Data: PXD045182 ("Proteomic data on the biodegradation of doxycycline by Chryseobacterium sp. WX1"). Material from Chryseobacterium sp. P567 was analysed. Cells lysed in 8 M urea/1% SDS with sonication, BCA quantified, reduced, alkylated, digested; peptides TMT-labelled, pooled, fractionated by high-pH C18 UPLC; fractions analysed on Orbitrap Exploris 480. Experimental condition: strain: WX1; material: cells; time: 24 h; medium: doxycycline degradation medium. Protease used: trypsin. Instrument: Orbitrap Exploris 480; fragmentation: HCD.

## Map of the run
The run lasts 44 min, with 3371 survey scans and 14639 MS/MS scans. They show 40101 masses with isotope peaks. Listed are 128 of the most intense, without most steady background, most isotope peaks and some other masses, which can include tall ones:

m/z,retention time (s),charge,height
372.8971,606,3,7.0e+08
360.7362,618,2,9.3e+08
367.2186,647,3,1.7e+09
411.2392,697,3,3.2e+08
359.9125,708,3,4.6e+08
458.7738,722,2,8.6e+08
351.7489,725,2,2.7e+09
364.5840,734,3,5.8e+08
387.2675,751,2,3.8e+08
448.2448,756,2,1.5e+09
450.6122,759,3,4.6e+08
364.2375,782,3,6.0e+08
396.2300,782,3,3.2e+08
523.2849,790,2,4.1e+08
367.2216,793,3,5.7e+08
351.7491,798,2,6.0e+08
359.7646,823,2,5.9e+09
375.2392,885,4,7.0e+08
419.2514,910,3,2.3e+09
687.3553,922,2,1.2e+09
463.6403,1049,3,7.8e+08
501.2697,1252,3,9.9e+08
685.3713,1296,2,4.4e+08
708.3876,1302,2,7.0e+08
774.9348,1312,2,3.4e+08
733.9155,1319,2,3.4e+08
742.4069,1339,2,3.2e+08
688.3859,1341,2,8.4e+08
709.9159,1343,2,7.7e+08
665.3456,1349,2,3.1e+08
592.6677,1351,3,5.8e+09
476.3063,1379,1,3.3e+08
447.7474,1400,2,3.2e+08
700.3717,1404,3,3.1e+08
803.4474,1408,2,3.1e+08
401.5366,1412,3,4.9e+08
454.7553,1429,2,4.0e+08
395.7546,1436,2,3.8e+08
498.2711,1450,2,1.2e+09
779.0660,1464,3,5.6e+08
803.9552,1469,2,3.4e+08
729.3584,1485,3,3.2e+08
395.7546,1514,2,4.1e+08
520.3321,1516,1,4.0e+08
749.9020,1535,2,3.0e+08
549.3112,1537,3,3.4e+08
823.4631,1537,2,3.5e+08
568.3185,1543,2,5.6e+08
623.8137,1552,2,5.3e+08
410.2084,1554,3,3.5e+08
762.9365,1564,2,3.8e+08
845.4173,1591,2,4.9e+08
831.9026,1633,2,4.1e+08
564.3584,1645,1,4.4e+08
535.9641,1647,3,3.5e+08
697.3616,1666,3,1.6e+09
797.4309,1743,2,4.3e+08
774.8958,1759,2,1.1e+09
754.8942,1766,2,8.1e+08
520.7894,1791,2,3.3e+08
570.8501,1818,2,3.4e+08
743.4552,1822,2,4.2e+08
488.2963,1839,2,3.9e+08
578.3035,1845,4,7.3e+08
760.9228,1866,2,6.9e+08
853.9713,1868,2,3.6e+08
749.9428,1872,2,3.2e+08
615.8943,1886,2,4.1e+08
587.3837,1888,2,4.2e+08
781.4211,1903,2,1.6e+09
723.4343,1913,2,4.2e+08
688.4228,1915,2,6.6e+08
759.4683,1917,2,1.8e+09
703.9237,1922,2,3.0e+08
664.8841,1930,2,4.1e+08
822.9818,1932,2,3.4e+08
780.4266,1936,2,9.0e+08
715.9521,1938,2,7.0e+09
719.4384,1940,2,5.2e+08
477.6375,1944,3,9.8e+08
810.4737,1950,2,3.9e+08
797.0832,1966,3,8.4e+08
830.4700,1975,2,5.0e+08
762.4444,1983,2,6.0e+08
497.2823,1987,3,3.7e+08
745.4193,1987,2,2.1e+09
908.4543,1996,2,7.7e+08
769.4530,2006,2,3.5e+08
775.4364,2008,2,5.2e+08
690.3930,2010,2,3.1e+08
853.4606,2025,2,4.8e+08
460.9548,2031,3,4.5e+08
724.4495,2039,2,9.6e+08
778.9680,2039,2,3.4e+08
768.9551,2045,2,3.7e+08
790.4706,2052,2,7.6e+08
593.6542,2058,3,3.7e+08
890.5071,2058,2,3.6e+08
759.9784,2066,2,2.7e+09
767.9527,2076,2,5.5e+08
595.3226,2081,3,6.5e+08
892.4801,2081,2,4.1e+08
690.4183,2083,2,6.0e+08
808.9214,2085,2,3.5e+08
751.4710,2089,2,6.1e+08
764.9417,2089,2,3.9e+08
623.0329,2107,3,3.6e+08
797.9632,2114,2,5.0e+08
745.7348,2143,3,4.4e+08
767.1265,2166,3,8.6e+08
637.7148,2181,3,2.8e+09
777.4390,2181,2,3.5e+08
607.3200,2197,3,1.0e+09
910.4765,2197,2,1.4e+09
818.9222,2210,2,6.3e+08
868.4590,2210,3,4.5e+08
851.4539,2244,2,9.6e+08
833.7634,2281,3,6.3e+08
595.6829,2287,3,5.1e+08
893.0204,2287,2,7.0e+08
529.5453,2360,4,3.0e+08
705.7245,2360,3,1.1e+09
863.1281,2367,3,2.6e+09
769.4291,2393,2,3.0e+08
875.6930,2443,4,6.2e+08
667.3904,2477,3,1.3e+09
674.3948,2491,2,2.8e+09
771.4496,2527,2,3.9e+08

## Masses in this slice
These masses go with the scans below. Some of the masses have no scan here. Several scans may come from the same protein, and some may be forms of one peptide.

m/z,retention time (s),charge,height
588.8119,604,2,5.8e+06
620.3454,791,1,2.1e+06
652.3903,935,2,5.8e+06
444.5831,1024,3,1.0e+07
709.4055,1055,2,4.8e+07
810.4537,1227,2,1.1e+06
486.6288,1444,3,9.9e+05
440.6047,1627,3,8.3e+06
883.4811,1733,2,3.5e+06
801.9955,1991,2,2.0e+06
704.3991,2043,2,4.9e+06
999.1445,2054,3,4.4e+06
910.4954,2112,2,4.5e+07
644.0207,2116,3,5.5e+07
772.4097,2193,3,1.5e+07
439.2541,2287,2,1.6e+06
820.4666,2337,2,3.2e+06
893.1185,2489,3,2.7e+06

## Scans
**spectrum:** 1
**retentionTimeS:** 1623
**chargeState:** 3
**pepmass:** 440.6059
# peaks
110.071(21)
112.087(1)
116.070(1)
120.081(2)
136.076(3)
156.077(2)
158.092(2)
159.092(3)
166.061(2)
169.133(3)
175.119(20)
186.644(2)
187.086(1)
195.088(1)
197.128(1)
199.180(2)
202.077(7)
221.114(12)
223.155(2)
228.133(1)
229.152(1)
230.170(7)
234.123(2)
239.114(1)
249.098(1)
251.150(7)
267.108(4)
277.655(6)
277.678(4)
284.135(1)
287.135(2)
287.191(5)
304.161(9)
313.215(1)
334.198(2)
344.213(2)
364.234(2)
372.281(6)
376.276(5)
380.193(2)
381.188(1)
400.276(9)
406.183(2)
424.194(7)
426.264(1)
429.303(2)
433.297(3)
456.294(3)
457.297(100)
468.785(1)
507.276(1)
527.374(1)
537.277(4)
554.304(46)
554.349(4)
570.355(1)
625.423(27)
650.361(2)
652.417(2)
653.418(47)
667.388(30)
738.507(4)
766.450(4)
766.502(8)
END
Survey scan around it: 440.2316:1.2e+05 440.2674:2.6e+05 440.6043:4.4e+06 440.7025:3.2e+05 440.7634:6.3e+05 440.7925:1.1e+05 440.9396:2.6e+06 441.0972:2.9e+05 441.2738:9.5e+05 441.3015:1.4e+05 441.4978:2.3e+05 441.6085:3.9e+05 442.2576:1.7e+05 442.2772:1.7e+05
Possible identities:
  (tmt)-GIGPVILHER (99%)
Fragment assignments: 110.071 (H immonium) | 112.087 (R-NH3 immonium) | 158.092 (y1-NH3) | 169.133 (PV-CO internal) | 175.119 (y1) | 197.128 (PV internal) | 221.114 (y3++) | 223.155 (LH-CO internal) | 230.170 (cleaved tag) | 239.114 (HE-CO internal) | 249.098 (HE-H2O internal) | 251.150 (LH internal) | 267.108 (HE internal) | 277.655 (y4++) | 287.135 (y2-NH3) | 287.191 (b1) | 304.161 (y2) | 334.198 (y5++) | 364.234 (ILH internal) | 372.281 (a2) | 380.193 (LHE internal) | 400.276 (b2) | 424.194 (y3-NH3) | 429.303 (a3) | 457.297 (b3) | 537.277 (y4-NH3) | 554.304 (y4) | 554.349 (b4) | 625.423 (a5) | 650.361 (y5-NH3) | 653.418 (b5) | 667.388 (y5) | 738.507 (a6) | 766.450 (y6) | 766.502 (b6)

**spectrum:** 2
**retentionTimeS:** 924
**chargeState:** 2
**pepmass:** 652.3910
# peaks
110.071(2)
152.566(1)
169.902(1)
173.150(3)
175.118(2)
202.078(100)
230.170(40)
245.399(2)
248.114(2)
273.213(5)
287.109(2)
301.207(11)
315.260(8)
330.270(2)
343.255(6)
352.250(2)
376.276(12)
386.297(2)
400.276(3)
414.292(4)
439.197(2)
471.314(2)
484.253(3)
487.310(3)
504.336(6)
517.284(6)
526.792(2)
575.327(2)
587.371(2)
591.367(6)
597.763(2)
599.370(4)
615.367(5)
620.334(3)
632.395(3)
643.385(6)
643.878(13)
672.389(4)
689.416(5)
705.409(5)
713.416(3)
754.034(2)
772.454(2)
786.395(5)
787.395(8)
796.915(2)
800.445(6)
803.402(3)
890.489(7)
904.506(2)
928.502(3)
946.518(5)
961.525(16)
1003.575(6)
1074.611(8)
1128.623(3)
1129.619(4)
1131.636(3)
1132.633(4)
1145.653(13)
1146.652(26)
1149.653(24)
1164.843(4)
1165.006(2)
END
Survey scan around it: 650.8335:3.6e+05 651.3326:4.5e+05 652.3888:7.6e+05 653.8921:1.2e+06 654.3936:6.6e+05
Possible identities:
  (tmt)-IGSQGQQK(tmt) (99%)
Fragment assignments: 230.170 (cleaved tag) | 315.260 (a1) | 343.255 (b1) | 376.276 (y1) | 400.276 (b2) | 487.310 (b3) | 504.336 (y2) | 587.371 (a4) | 615.367 (b4) | 632.395 (y3) | 643.385 (prec-H2O++) | 643.878 (prec-NH3++) | 672.389 (b5) | 689.416 (y4) | 772.454 (a6) | 800.445 (b6) | 904.506 (y6) | 928.502 (b7) | 961.525 (y7)

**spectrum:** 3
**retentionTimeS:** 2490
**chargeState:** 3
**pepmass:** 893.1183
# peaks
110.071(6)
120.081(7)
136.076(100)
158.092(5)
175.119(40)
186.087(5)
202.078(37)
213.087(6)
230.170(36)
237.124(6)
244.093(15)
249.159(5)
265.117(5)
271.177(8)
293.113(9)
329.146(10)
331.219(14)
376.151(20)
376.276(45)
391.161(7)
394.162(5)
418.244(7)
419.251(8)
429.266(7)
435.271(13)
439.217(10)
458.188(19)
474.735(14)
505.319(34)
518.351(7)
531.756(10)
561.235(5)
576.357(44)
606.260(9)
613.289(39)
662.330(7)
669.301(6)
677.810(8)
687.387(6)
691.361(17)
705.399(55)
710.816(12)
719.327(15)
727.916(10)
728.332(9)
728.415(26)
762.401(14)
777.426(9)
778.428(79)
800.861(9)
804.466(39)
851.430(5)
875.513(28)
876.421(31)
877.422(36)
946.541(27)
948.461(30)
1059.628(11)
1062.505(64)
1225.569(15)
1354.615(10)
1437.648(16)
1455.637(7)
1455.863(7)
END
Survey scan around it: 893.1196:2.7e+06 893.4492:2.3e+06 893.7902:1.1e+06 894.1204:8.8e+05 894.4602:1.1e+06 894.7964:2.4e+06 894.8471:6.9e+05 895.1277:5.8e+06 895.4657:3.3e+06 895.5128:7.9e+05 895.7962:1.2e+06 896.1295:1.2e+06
Possible identities:
  (tmt)-AQFDADANYETYLAAVEAEK(tmt) (99%)
Fragment assignments: 120.081 (F immonium) | 136.076 (Y immonium) | 158.092 (AN-CO internal) | 186.087 (AN internal) | 230.170 (cleaved tag) | 237.124 (TY-CO internal) | 265.117 (TY internal) | 293.113 (YE internal) | 376.151 (YET-H2O internal) | 376.276 (y1) | 391.161 (QFD internal) | 394.162 (YET internal) | 429.266 (b2) | 505.319 (y2) | 576.357 (y3) | 687.387 (y4-H2O) | 691.361 (b4) | 705.399 (y4) | 762.401 (b5) | 804.466 (y5) | 877.422 (b6) | 946.541 (y7) | 948.461 (b7) | 1059.628 (y8) | 1062.505 (b8) | 1225.569 (b9) | 1354.615 (b10) | 1437.648 (b11-H2O)

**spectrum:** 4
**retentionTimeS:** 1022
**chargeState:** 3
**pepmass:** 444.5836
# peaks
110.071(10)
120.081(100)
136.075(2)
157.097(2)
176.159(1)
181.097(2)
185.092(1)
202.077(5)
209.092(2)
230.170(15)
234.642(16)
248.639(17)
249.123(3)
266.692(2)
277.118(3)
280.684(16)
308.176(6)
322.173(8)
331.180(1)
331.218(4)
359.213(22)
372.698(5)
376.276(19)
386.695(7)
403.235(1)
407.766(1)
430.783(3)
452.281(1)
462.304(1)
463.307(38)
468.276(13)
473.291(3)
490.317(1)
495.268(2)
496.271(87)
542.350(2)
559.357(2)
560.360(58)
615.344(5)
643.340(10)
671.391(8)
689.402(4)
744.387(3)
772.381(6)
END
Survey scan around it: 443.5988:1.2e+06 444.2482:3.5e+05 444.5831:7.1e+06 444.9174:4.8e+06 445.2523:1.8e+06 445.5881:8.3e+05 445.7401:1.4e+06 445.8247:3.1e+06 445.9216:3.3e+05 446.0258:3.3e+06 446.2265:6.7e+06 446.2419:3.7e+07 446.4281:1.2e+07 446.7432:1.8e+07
Possible identities:
  (tmt)-EHFEPSK(tmt) (99%)
Fragment assignments: 110.071 (H immonium) | 120.081 (F immonium) | 157.097 (PS-CO internal) | 185.092 (PS internal) | 230.170 (cleaved tag) | 248.639 (b2++) | 249.123 (FE-CO internal) | 277.118 (FE internal) | 280.684 (y3++) | 322.173 (b3++) | 331.218 (a1) | 359.213 (b1) | 376.276 (y1) | 386.695 (b4++) | 463.307 (y2) | 468.276 (a2) | 496.271 (b2) | 542.350 (y3-H2O) | 560.360 (y3) | 615.344 (a3) | 643.340 (b3) | 671.391 (y4-H2O) | 689.402 (y4) | 744.387 (a4) | 772.381 (b4)

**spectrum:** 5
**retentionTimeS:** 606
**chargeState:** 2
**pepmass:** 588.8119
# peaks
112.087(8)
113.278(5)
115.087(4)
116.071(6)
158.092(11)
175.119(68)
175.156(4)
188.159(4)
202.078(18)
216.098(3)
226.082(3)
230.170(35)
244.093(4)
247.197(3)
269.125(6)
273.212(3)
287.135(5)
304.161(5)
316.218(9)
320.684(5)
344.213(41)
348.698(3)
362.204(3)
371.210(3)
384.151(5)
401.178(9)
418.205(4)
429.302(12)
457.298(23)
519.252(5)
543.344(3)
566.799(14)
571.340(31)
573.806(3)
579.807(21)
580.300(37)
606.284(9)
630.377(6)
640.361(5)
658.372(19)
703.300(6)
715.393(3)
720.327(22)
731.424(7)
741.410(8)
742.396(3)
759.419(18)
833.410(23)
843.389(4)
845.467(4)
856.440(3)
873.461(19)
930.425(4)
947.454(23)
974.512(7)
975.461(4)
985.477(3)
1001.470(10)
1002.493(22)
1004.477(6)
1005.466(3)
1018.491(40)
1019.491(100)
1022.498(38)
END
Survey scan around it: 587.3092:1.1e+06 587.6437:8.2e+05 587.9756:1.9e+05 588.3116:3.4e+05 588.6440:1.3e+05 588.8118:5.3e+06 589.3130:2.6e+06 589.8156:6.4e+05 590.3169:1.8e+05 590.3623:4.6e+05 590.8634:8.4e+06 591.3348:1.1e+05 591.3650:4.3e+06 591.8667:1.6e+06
Possible identities:
  (tmt)-NINSTNER (99%)
Fragment assignments: 112.087 (R-NH3 immonium) | 158.092 (y1-NH3) | 175.119 (y1) | 216.098 (TN internal) | 226.082 (NE-H2O internal) | 230.170 (cleaved tag) | 244.093 (NE internal) | 287.135 (y2-NH3) | 304.161 (y2) | 316.218 (a1) | 344.213 (b1) | 401.178 (y3-NH3) | 418.205 (y3) | 429.302 (a2) | 457.298 (b2) | 519.252 (y4) | 543.344 (a3) | 571.340 (b3) | 579.807 (prec-H2O++) | 580.300 (prec-NH3++) | 606.284 (y5) | 630.377 (a4) | 640.361 (b4-H2O) | 658.372 (b4) | 703.300 (y6-NH3) | 720.327 (y6) | 731.424 (a5) | 741.410 (b5-H2O) | 742.396 (b5-NH3) | 759.419 (b5) | 833.410 (y7) | 845.467 (a6) | 856.440 (b6-NH3) | 873.461 (b6) | 985.477 (b7-NH3)

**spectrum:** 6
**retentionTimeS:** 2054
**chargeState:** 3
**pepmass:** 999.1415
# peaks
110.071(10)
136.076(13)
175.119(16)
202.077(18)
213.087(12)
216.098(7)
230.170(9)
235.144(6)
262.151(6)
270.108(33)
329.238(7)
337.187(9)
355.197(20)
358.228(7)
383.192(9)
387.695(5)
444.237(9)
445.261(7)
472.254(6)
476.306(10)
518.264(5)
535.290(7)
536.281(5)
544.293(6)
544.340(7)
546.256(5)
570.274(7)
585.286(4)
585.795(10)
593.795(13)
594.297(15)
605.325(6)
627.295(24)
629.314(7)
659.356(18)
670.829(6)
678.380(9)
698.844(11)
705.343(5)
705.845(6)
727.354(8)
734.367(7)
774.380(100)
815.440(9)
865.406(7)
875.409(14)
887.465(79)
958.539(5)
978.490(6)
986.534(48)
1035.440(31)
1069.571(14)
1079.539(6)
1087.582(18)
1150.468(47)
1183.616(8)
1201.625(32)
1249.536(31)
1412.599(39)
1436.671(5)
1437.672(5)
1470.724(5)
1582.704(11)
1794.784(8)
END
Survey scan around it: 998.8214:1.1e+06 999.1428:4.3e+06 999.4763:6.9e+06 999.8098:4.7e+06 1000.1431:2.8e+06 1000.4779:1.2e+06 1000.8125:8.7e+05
Possible identities:
  (tmt)-QSVDDLVTNPDGIYVDC(cam)TFGGGGHSR (99%)
Fragment assignments: 110.071 (H immonium) | 136.076 (Y immonium) | 175.119 (y1) | 213.087 (PD internal) | 216.098 (TN internal) | 230.170 (cleaved tag) | 262.151 (y2) | 270.108 (PDG internal) | 358.228 (b1) | 383.192 (PDGI internal) | 445.261 (b2) | 546.256 (PDGIY internal) | 570.274 (y6) | 627.295 (y7) | 659.356 (b4) | 774.380 (b5) | 875.409 (y9) | 887.465 (b6) | 958.539 (a7) | 986.534 (b7) | 1035.440 (y10) | 1069.571 (b8-H2O) | 1087.582 (b8) | 1150.468 (y11) | 1183.616 (b9-H2O) | 1201.625 (b9) | 1249.536 (y12) | 1412.599 (y13) | 1470.724 (b12) | 1582.704 (y15) | 1794.784 (y17)

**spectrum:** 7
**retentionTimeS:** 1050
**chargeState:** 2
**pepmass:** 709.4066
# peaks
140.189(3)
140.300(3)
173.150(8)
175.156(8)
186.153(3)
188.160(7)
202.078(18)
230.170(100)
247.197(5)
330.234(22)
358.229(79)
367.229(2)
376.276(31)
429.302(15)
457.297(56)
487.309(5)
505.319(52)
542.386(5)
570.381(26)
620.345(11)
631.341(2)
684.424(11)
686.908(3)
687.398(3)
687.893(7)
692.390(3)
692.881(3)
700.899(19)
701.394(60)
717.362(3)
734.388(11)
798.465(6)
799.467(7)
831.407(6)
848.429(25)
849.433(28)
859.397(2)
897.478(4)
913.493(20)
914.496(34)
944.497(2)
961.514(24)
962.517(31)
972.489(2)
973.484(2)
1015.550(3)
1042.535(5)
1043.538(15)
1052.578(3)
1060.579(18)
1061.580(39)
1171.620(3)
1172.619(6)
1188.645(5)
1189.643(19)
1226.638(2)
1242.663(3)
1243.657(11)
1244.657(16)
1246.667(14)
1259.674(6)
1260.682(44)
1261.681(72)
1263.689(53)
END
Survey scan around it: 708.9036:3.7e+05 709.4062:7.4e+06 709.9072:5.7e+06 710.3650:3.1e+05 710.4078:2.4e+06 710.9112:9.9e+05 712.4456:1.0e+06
Possible identities:
  (tmt)-QVINNDEK(tmt) (99%)
Fragment assignments: 230.170 (cleaved tag) | 330.234 (a1) | 358.229 (b1) | 376.276 (y1) | 429.302 (a2) | 457.297 (b2) | 487.309 (y2-H2O) | 505.319 (y2) | 542.386 (a3) | 570.381 (b3) | 620.345 (y3) | 684.424 (b4) | 700.899 (prec-NH3++) | 717.362 (y4-NH3) | 734.388 (y4) | 798.465 (b5) | 831.407 (y5-NH3) | 848.429 (y5) | 913.493 (b6) | 961.514 (y6) | 1042.535 (b7) | 1060.579 (y7)

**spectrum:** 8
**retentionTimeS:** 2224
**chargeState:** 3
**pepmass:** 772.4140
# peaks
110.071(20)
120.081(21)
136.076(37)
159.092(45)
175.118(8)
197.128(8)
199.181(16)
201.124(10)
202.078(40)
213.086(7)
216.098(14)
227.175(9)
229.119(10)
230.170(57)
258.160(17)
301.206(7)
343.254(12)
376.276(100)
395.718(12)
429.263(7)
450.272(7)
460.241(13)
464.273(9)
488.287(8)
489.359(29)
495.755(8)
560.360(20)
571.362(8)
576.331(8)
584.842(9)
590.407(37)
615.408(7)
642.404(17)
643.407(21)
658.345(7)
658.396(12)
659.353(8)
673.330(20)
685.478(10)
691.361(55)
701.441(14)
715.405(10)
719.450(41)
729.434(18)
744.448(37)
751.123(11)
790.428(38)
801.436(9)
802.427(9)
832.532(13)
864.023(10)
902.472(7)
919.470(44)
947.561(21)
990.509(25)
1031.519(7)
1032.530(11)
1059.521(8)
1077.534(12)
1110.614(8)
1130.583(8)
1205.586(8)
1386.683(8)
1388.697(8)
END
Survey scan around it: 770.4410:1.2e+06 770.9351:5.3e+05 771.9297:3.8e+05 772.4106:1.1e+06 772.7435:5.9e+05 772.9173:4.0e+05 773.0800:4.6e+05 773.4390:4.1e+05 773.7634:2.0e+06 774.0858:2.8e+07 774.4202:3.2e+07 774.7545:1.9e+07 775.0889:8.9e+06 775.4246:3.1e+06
Possible identities:
  (tmt)-AQFDVEASQYDIETIK(tmt) (99%)
Fragment assignments: 120.081 (F immonium) | 136.076 (Y immonium) | 201.124 (VE-CO internal) | 216.098 (SQ internal) | 229.119 (VE internal) | 230.170 (cleaved tag) | 301.206 (b1) | 376.276 (y1) | 429.263 (b2) | 489.359 (y2) | 576.331 (b3) | 590.407 (y3) | 691.361 (b4) | 701.441 (y4-H2O) | 719.450 (y4) | 790.428 (b5) | 832.532 (y5) | 919.470 (b6) | 947.561 (y6) | 990.509 (b7) | 1059.521 (b8-H2O) | 1077.534 (b8) | 1110.614 (y7) | 1205.586 (b9)

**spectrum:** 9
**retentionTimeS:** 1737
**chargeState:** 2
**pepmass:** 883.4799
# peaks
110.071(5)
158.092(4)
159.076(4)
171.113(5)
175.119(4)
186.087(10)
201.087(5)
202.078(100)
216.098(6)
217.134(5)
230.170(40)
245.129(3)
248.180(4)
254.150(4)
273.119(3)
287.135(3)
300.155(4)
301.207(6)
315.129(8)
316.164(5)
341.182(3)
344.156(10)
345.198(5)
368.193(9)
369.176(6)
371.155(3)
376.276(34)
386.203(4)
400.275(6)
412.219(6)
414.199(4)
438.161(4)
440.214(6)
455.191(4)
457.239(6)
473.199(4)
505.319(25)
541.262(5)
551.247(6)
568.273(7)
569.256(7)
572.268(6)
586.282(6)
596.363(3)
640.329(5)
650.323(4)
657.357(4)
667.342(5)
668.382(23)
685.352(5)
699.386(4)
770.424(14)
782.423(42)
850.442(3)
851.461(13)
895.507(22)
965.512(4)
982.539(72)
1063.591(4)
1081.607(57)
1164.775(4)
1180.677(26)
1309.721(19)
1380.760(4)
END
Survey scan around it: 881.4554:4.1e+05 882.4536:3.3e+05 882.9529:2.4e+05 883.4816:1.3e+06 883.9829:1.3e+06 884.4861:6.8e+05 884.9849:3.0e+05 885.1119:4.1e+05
Possible identities:
  LGTNAEVVSLNYEK(tmt) (99%)
Fragment assignments: 158.092 (NA-CO internal) | 159.076 (GT internal) | 171.113 (b2) | 186.087 (NA internal) | 201.087 (AE internal) | 216.098 (TN internal) | 230.170 (cleaved tag) | 254.150 (b3-H2O) | 273.119 (GTN internal) | 287.135 (TNA internal) | 300.155 (AEV internal) | 315.129 (NAE internal) | 344.156 (GTNA internal) | 368.193 (b4-H2O) | 369.176 (b4-NH3) | 376.276 (y1) | 386.203 (b4) | 414.199 (NAEV internal) | 440.214 (b5-NH3) | 457.239 (b5) | 505.319 (y2) | 568.273 (b6-H2O) | 569.256 (b6-NH3) | 586.282 (b6) | 657.357 (a7) | 667.342 (b7-H2O) | 668.382 (y3) | 685.352 (b7) | 782.423 (y4) | 895.507 (y5) | 965.512 (y6-NH3) | 982.539 (y6) | 1063.591 (y7-H2O) | 1081.607 (y7) | 1180.677 (y8) | 1309.721 (y9) | 1380.760 (y10)

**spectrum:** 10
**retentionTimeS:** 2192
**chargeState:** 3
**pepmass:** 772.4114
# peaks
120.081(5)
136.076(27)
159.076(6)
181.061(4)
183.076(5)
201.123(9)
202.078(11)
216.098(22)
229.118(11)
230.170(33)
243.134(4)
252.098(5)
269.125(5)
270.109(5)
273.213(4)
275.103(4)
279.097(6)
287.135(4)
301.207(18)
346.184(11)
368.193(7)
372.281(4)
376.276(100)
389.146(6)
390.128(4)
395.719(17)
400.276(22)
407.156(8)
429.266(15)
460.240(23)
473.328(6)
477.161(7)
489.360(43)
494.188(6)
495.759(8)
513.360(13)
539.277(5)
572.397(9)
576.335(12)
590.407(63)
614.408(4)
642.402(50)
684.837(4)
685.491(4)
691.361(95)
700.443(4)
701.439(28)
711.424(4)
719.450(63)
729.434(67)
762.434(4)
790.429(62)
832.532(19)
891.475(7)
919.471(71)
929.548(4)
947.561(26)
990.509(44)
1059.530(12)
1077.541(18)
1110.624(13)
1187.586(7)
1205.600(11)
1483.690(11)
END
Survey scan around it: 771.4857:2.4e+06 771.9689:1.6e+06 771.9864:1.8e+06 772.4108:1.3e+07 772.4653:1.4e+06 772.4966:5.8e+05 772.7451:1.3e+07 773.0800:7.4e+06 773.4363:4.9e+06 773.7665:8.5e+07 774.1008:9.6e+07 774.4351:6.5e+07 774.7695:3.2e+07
Same precursor as scan 8. Recurring here: that scan's b9, y1, y2, y3, y4, y5, y6 and y7.
Possible identities:
  (tmt)-AQFDVEASQYDIETIK(tmt) (99%)
Fragment assignments: 120.081 (F immonium) | 136.076 (Y immonium) | 159.076 (AS internal) | 201.123 (VE-CO internal) | 216.098 (SQ internal) | 229.118 (VE internal) | 230.170 (cleaved tag) | 243.134 (IE internal) | 269.125 (ASQ-H2O internal) | 273.213 (a1) | 279.097 (YD internal) | 287.135 (ASQ internal) | 301.207 (b1) | 376.276 (y1) | 407.156 (QYD internal) | 429.266 (b2) | 489.360 (y2) | 494.188 (SQYD internal) | 572.397 (y3-H2O) | 576.335 (b3) | 590.407 (y3) | 691.361 (b4) | 701.439 (y4-H2O) | 719.450 (y4) | 762.434 (a5) | 790.429 (b5) | 832.532 (y5) | 891.475 (a6) | 919.471 (b6) | 929.548 (y6-H2O) | 947.561 (y6) | 990.509 (b7) | 1059.530 (b8-H2O) | 1077.541 (b8) | 1110.624 (y7) | 1187.586 (b9-H2O) | 1205.600 (b9) | 1483.690 (b11)

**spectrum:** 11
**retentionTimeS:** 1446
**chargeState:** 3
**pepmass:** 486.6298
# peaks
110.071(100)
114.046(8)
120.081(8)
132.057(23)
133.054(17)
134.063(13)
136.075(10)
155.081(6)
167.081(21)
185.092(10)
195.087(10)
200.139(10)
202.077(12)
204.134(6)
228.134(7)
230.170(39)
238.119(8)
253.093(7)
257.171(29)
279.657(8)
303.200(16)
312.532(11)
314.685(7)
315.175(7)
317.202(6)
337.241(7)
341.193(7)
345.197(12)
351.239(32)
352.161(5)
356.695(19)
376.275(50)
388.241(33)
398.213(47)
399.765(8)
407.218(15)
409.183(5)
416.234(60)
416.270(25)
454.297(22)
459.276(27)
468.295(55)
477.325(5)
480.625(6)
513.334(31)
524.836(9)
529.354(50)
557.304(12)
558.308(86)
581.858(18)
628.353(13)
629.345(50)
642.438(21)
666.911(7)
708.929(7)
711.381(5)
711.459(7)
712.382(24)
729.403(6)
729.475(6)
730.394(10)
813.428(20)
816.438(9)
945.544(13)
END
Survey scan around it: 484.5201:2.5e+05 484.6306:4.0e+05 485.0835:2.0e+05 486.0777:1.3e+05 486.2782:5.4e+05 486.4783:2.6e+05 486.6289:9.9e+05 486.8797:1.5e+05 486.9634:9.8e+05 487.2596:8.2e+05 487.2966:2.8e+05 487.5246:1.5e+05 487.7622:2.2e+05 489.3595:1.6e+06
Possible identities:
  (tmt)-SVLLSTDHK(tmt) (99%)
Fragment assignments: 110.071 (H immonium) | 230.170 (cleaved tag) | 257.171 (y2++) | 314.685 (y3++) | 317.202 (b1) | 356.695 (y4-NH3++) | 376.275 (y1) | 416.270 (b2) | 480.625 (prec-H2O+++) | 513.334 (y2) | 529.354 (b3) | 642.438 (b4) | 711.459 (b5-H2O) | 712.382 (y4-NH3) | 729.403 (y4) | 729.475 (b5) | 816.438 (y5) | 945.544 (b7)

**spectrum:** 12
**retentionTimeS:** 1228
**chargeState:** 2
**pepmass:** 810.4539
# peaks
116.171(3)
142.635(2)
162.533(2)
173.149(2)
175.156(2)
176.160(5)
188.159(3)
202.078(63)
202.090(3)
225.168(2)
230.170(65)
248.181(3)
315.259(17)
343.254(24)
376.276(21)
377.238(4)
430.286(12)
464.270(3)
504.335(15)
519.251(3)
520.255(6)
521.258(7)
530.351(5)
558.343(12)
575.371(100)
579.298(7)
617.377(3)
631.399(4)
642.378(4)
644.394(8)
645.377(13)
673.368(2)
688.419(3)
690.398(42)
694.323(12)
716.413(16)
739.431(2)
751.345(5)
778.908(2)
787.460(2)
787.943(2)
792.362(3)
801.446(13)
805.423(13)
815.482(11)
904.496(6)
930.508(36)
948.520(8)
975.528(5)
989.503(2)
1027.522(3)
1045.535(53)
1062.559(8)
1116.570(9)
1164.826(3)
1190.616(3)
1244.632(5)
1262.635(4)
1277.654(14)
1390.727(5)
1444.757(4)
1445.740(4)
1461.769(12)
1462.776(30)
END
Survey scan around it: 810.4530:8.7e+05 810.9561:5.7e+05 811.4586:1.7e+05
Possible identities:
  (tmt)-ISQSAVDN(deam)AQK(tmt) (99%)
Fragment assignments: 230.170 (cleaved tag) | 315.259 (a1) | 343.254 (b1) | 376.276 (y1) | 430.286 (b2) | 504.335 (y2) | 530.351 (a3) | 558.343 (b3) | 575.371 (y3) | 645.377 (b4) | 673.368 (y4-NH3) | 688.419 (a5) | 690.398 (y4) | 716.413 (b5) | 801.446 (prec-H2O++) | 805.423 (y5) | 815.482 (b6) | 904.496 (y6) | 930.508 (b7) | 975.528 (y7) | 1027.522 (b8-H2O) | 1045.535 (b8) | 1062.559 (y8) | 1116.570 (b9) | 1190.616 (y9) | 1244.632 (b10) | 1277.654 (y10)

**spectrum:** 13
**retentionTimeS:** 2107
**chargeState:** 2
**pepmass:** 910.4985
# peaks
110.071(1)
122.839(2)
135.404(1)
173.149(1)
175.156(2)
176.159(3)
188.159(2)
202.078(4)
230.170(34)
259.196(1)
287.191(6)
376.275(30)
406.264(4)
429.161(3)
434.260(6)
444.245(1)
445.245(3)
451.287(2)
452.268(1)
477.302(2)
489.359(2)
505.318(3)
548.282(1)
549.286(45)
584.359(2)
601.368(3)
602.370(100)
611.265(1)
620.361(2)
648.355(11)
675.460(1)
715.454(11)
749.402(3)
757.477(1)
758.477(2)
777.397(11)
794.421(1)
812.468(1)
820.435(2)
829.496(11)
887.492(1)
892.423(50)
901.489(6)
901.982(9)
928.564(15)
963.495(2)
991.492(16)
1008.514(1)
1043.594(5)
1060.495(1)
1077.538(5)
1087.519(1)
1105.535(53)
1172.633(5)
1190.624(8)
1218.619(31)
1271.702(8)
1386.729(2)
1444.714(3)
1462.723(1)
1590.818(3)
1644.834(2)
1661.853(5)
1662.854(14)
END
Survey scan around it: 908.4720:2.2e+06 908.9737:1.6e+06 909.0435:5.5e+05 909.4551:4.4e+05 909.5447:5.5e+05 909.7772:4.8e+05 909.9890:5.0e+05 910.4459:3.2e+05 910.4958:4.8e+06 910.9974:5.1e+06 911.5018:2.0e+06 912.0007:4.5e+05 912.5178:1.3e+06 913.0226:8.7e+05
Possible identities: unassigned

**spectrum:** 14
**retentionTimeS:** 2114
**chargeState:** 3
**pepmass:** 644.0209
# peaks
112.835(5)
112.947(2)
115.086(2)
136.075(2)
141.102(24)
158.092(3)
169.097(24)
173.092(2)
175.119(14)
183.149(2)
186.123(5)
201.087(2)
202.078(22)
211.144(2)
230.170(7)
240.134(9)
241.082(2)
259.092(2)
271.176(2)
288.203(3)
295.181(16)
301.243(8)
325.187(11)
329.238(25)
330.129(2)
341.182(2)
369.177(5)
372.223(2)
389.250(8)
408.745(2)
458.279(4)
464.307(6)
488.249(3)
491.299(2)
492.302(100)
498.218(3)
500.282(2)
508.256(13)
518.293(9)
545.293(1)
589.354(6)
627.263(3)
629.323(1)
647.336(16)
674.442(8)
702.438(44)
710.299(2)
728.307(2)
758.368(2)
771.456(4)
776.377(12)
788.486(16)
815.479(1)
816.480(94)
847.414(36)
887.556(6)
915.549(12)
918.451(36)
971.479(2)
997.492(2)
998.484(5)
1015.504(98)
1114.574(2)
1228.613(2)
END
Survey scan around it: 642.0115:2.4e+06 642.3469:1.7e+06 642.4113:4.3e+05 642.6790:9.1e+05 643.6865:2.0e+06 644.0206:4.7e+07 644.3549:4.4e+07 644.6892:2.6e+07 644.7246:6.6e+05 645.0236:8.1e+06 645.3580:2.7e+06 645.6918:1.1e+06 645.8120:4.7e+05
Possible identities:
  (tmt)-VYPLNVPAAEEETLR (99%)
Fragment assignments: 136.075 (Y immonium) | 141.102 (PA-CO internal) | 158.092 (y1-NH3) | 169.097 (PA internal) | 173.092 (AE-CO internal) | 175.119 (y1) | 183.149 (PL-CO internal) | 186.123 (y3-H2O++) | 201.087 (AE internal) | 211.144 (PL internal) | 230.170 (cleaved tag) | 240.134 (PAA internal) | 241.082 (EE-H2O internal) | 259.092 (EE internal) | 271.176 (y2-NH3) | 288.203 (y2) | 301.243 (a1) | 325.187 (PLN internal) | 329.238 (b1) | 330.129 (AEE internal) | 369.177 (PAAE internal) | 372.223 (y3-NH3) | 389.250 (y3) | 464.307 (a2) | 488.249 (YPLN internal) | 492.302 (b2) | 498.218 (PAAEE internal) | 500.282 (y4-H2O) | 508.256 (y9++) | 518.293 (y4) | 589.354 (b3) | 627.263 (PAAEEE internal) | 629.323 (y5-H2O) | 647.336 (y5) | 674.442 (a4) | 702.438 (b4) | 758.368 (y6-H2O) | 776.377 (y6) | 788.486 (a5) | 816.480 (b5) | 847.414 (y7) | 887.556 (a6) | 915.549 (b6) | 918.451 (y8) | 997.492 (y9-H2O) | 998.484 (y9-NH3) | 1015.504 (y9) | 1114.574 (y10) | 1228.613 (y11)

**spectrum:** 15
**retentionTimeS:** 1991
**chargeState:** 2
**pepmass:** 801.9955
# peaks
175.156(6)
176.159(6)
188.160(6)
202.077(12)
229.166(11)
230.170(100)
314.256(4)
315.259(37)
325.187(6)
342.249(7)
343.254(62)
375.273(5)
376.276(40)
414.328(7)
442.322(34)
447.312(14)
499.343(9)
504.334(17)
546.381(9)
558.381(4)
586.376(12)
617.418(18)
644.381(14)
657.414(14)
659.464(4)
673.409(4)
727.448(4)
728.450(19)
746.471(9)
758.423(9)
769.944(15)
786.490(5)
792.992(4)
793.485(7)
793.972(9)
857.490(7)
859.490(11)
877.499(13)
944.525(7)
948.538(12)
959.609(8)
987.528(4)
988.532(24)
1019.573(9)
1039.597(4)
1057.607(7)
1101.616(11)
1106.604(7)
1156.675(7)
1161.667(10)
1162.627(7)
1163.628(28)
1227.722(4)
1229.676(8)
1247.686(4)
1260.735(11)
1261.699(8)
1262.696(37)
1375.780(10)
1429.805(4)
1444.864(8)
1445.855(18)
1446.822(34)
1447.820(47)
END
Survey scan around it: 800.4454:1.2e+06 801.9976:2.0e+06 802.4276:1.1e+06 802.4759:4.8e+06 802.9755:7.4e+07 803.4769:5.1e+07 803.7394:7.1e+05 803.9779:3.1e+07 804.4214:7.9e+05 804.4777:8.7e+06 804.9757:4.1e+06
Possible identities:
  (tmt)-IVSDNVSLVAK(tmt) (99%)
Fragment assignments: 230.170 (cleaved tag) | 315.259 (a1) | 343.254 (b1) | 376.276 (y1) | 414.328 (a2) | 442.322 (b2) | 447.312 (y2) | 546.381 (y3) | 644.381 (b4) | 659.464 (y4) | 758.423 (b5) | 792.992 (prec-H2O++) | 793.485 (prec-NH3++) | 857.490 (b6) | 944.525 (b7) | 959.609 (y7) | 1039.597 (b8-H2O) | 1057.607 (b8) | 1156.675 (b9) | 1161.667 (y9) | 1227.722 (b10) | 1260.735 (y10)

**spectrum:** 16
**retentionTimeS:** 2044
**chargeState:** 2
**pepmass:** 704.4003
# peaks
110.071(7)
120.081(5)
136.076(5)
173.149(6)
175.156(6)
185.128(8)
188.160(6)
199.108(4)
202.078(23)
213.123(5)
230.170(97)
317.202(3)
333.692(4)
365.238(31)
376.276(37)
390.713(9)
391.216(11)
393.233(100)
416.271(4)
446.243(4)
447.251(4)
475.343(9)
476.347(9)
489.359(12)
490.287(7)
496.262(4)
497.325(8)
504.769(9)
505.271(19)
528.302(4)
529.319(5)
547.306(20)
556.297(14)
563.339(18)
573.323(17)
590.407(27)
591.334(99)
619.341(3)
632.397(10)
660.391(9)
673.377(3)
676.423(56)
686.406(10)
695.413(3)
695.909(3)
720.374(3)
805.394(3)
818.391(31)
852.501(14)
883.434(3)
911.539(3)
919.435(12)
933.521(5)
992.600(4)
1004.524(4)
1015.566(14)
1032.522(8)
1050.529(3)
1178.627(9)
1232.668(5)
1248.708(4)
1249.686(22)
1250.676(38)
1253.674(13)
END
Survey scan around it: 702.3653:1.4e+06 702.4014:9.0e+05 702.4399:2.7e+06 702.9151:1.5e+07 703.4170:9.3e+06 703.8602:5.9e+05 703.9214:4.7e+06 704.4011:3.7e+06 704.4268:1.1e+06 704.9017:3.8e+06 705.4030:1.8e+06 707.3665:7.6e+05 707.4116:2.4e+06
Possible identities:
  (tmt)-YYFDTIK(tmt) (55%)
Fragment assignments: 120.081 (F immonium) | 136.076 (Y immonium) | 230.170 (cleaved tag) | 365.238 (a1) | 376.276 (y1) | 393.233 (b1) | 489.359 (y2) | 528.302 (a2) | 556.297 (b2) | 590.407 (y3) | 818.391 (b4) | 852.501 (y5) | 919.435 (b5) | 1004.524 (a6) | 1015.566 (y6) | 1032.522 (b6)

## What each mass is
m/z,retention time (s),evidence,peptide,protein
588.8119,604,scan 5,(tmt)-NINSTNER,6-phosphofructokinase (A0A0N0ZZB5)
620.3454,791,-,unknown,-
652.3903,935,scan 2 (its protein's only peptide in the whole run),(tmt)-IGSQGQQK(tmt),recF (rests on one peptide)
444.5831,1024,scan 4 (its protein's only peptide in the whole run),(tmt)-EHFEPSK(tmt),Luciferase-like monooxygenase (A0A411DK86) (rests on one peptide)
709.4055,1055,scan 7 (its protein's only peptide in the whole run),(tmt)-QVINNDEK(tmt),a variant or close relative of M1 family peptidase (A0A411DQ93) (rests on one peptide)
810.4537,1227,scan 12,(tmt)-ISQSAVDN(deam)AQK(tmt),TolC family protein (A0A411DS24)
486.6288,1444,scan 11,(tmt)-SVLLSTDHK(tmt),Polyprenyl synthetase family protein (A0A411DMC8)
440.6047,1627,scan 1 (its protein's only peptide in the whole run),(tmt)-GIGPVILHER,Thioesterase (A0A1Z3W9E8) (rests on one peptide)
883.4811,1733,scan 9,LGTNAEVVSLNYEK(tmt),6-phosphofructokinase (A0A0N0ZZB5)
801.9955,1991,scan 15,(tmt)-IVSDNVSLVAK(tmt),cmk
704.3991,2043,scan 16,(tmt)-YYFDTIK(tmt) (uncertain),"Polyprenyl synthetase family protein (A0A411DMC8), if the peptide is right"
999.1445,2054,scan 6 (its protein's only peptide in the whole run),(tmt)-QSVDDLVTNPDGIYVDC(cam)TFGGGGHSR,rsmH (rests on one peptide)
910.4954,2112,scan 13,unknown,-
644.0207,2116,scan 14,(tmt)-VYPLNVPAAEEETLR,6-phosphofructokinase (A0A0N0ZZB5)
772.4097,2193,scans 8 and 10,(tmt)-AQFDVEASQYDIETIK(tmt),TolC family protein (A0A411DS24)
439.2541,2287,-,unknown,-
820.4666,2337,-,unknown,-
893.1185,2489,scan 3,(tmt)-AQFDADANYETYLAAVEAEK(tmt),TolC family protein (A0A411DS24)

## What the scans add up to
- Scans 3, 8, 10 and 12: 3 peptides of TolC family protein (EU348_18935, A0A411DS24, Chryseobacterium indologenes). These scans cover residues 113-128, 151-161 and 360-379 of its 440 residues.
- Scans 5, 9 and 14: 3 peptides of 6-phosphofructokinase (AOB46_05370, A0A0N0ZZB5, Chryseobacterium indologenes). These scans cover residues 14-28 and 61-82 of its 95 residues.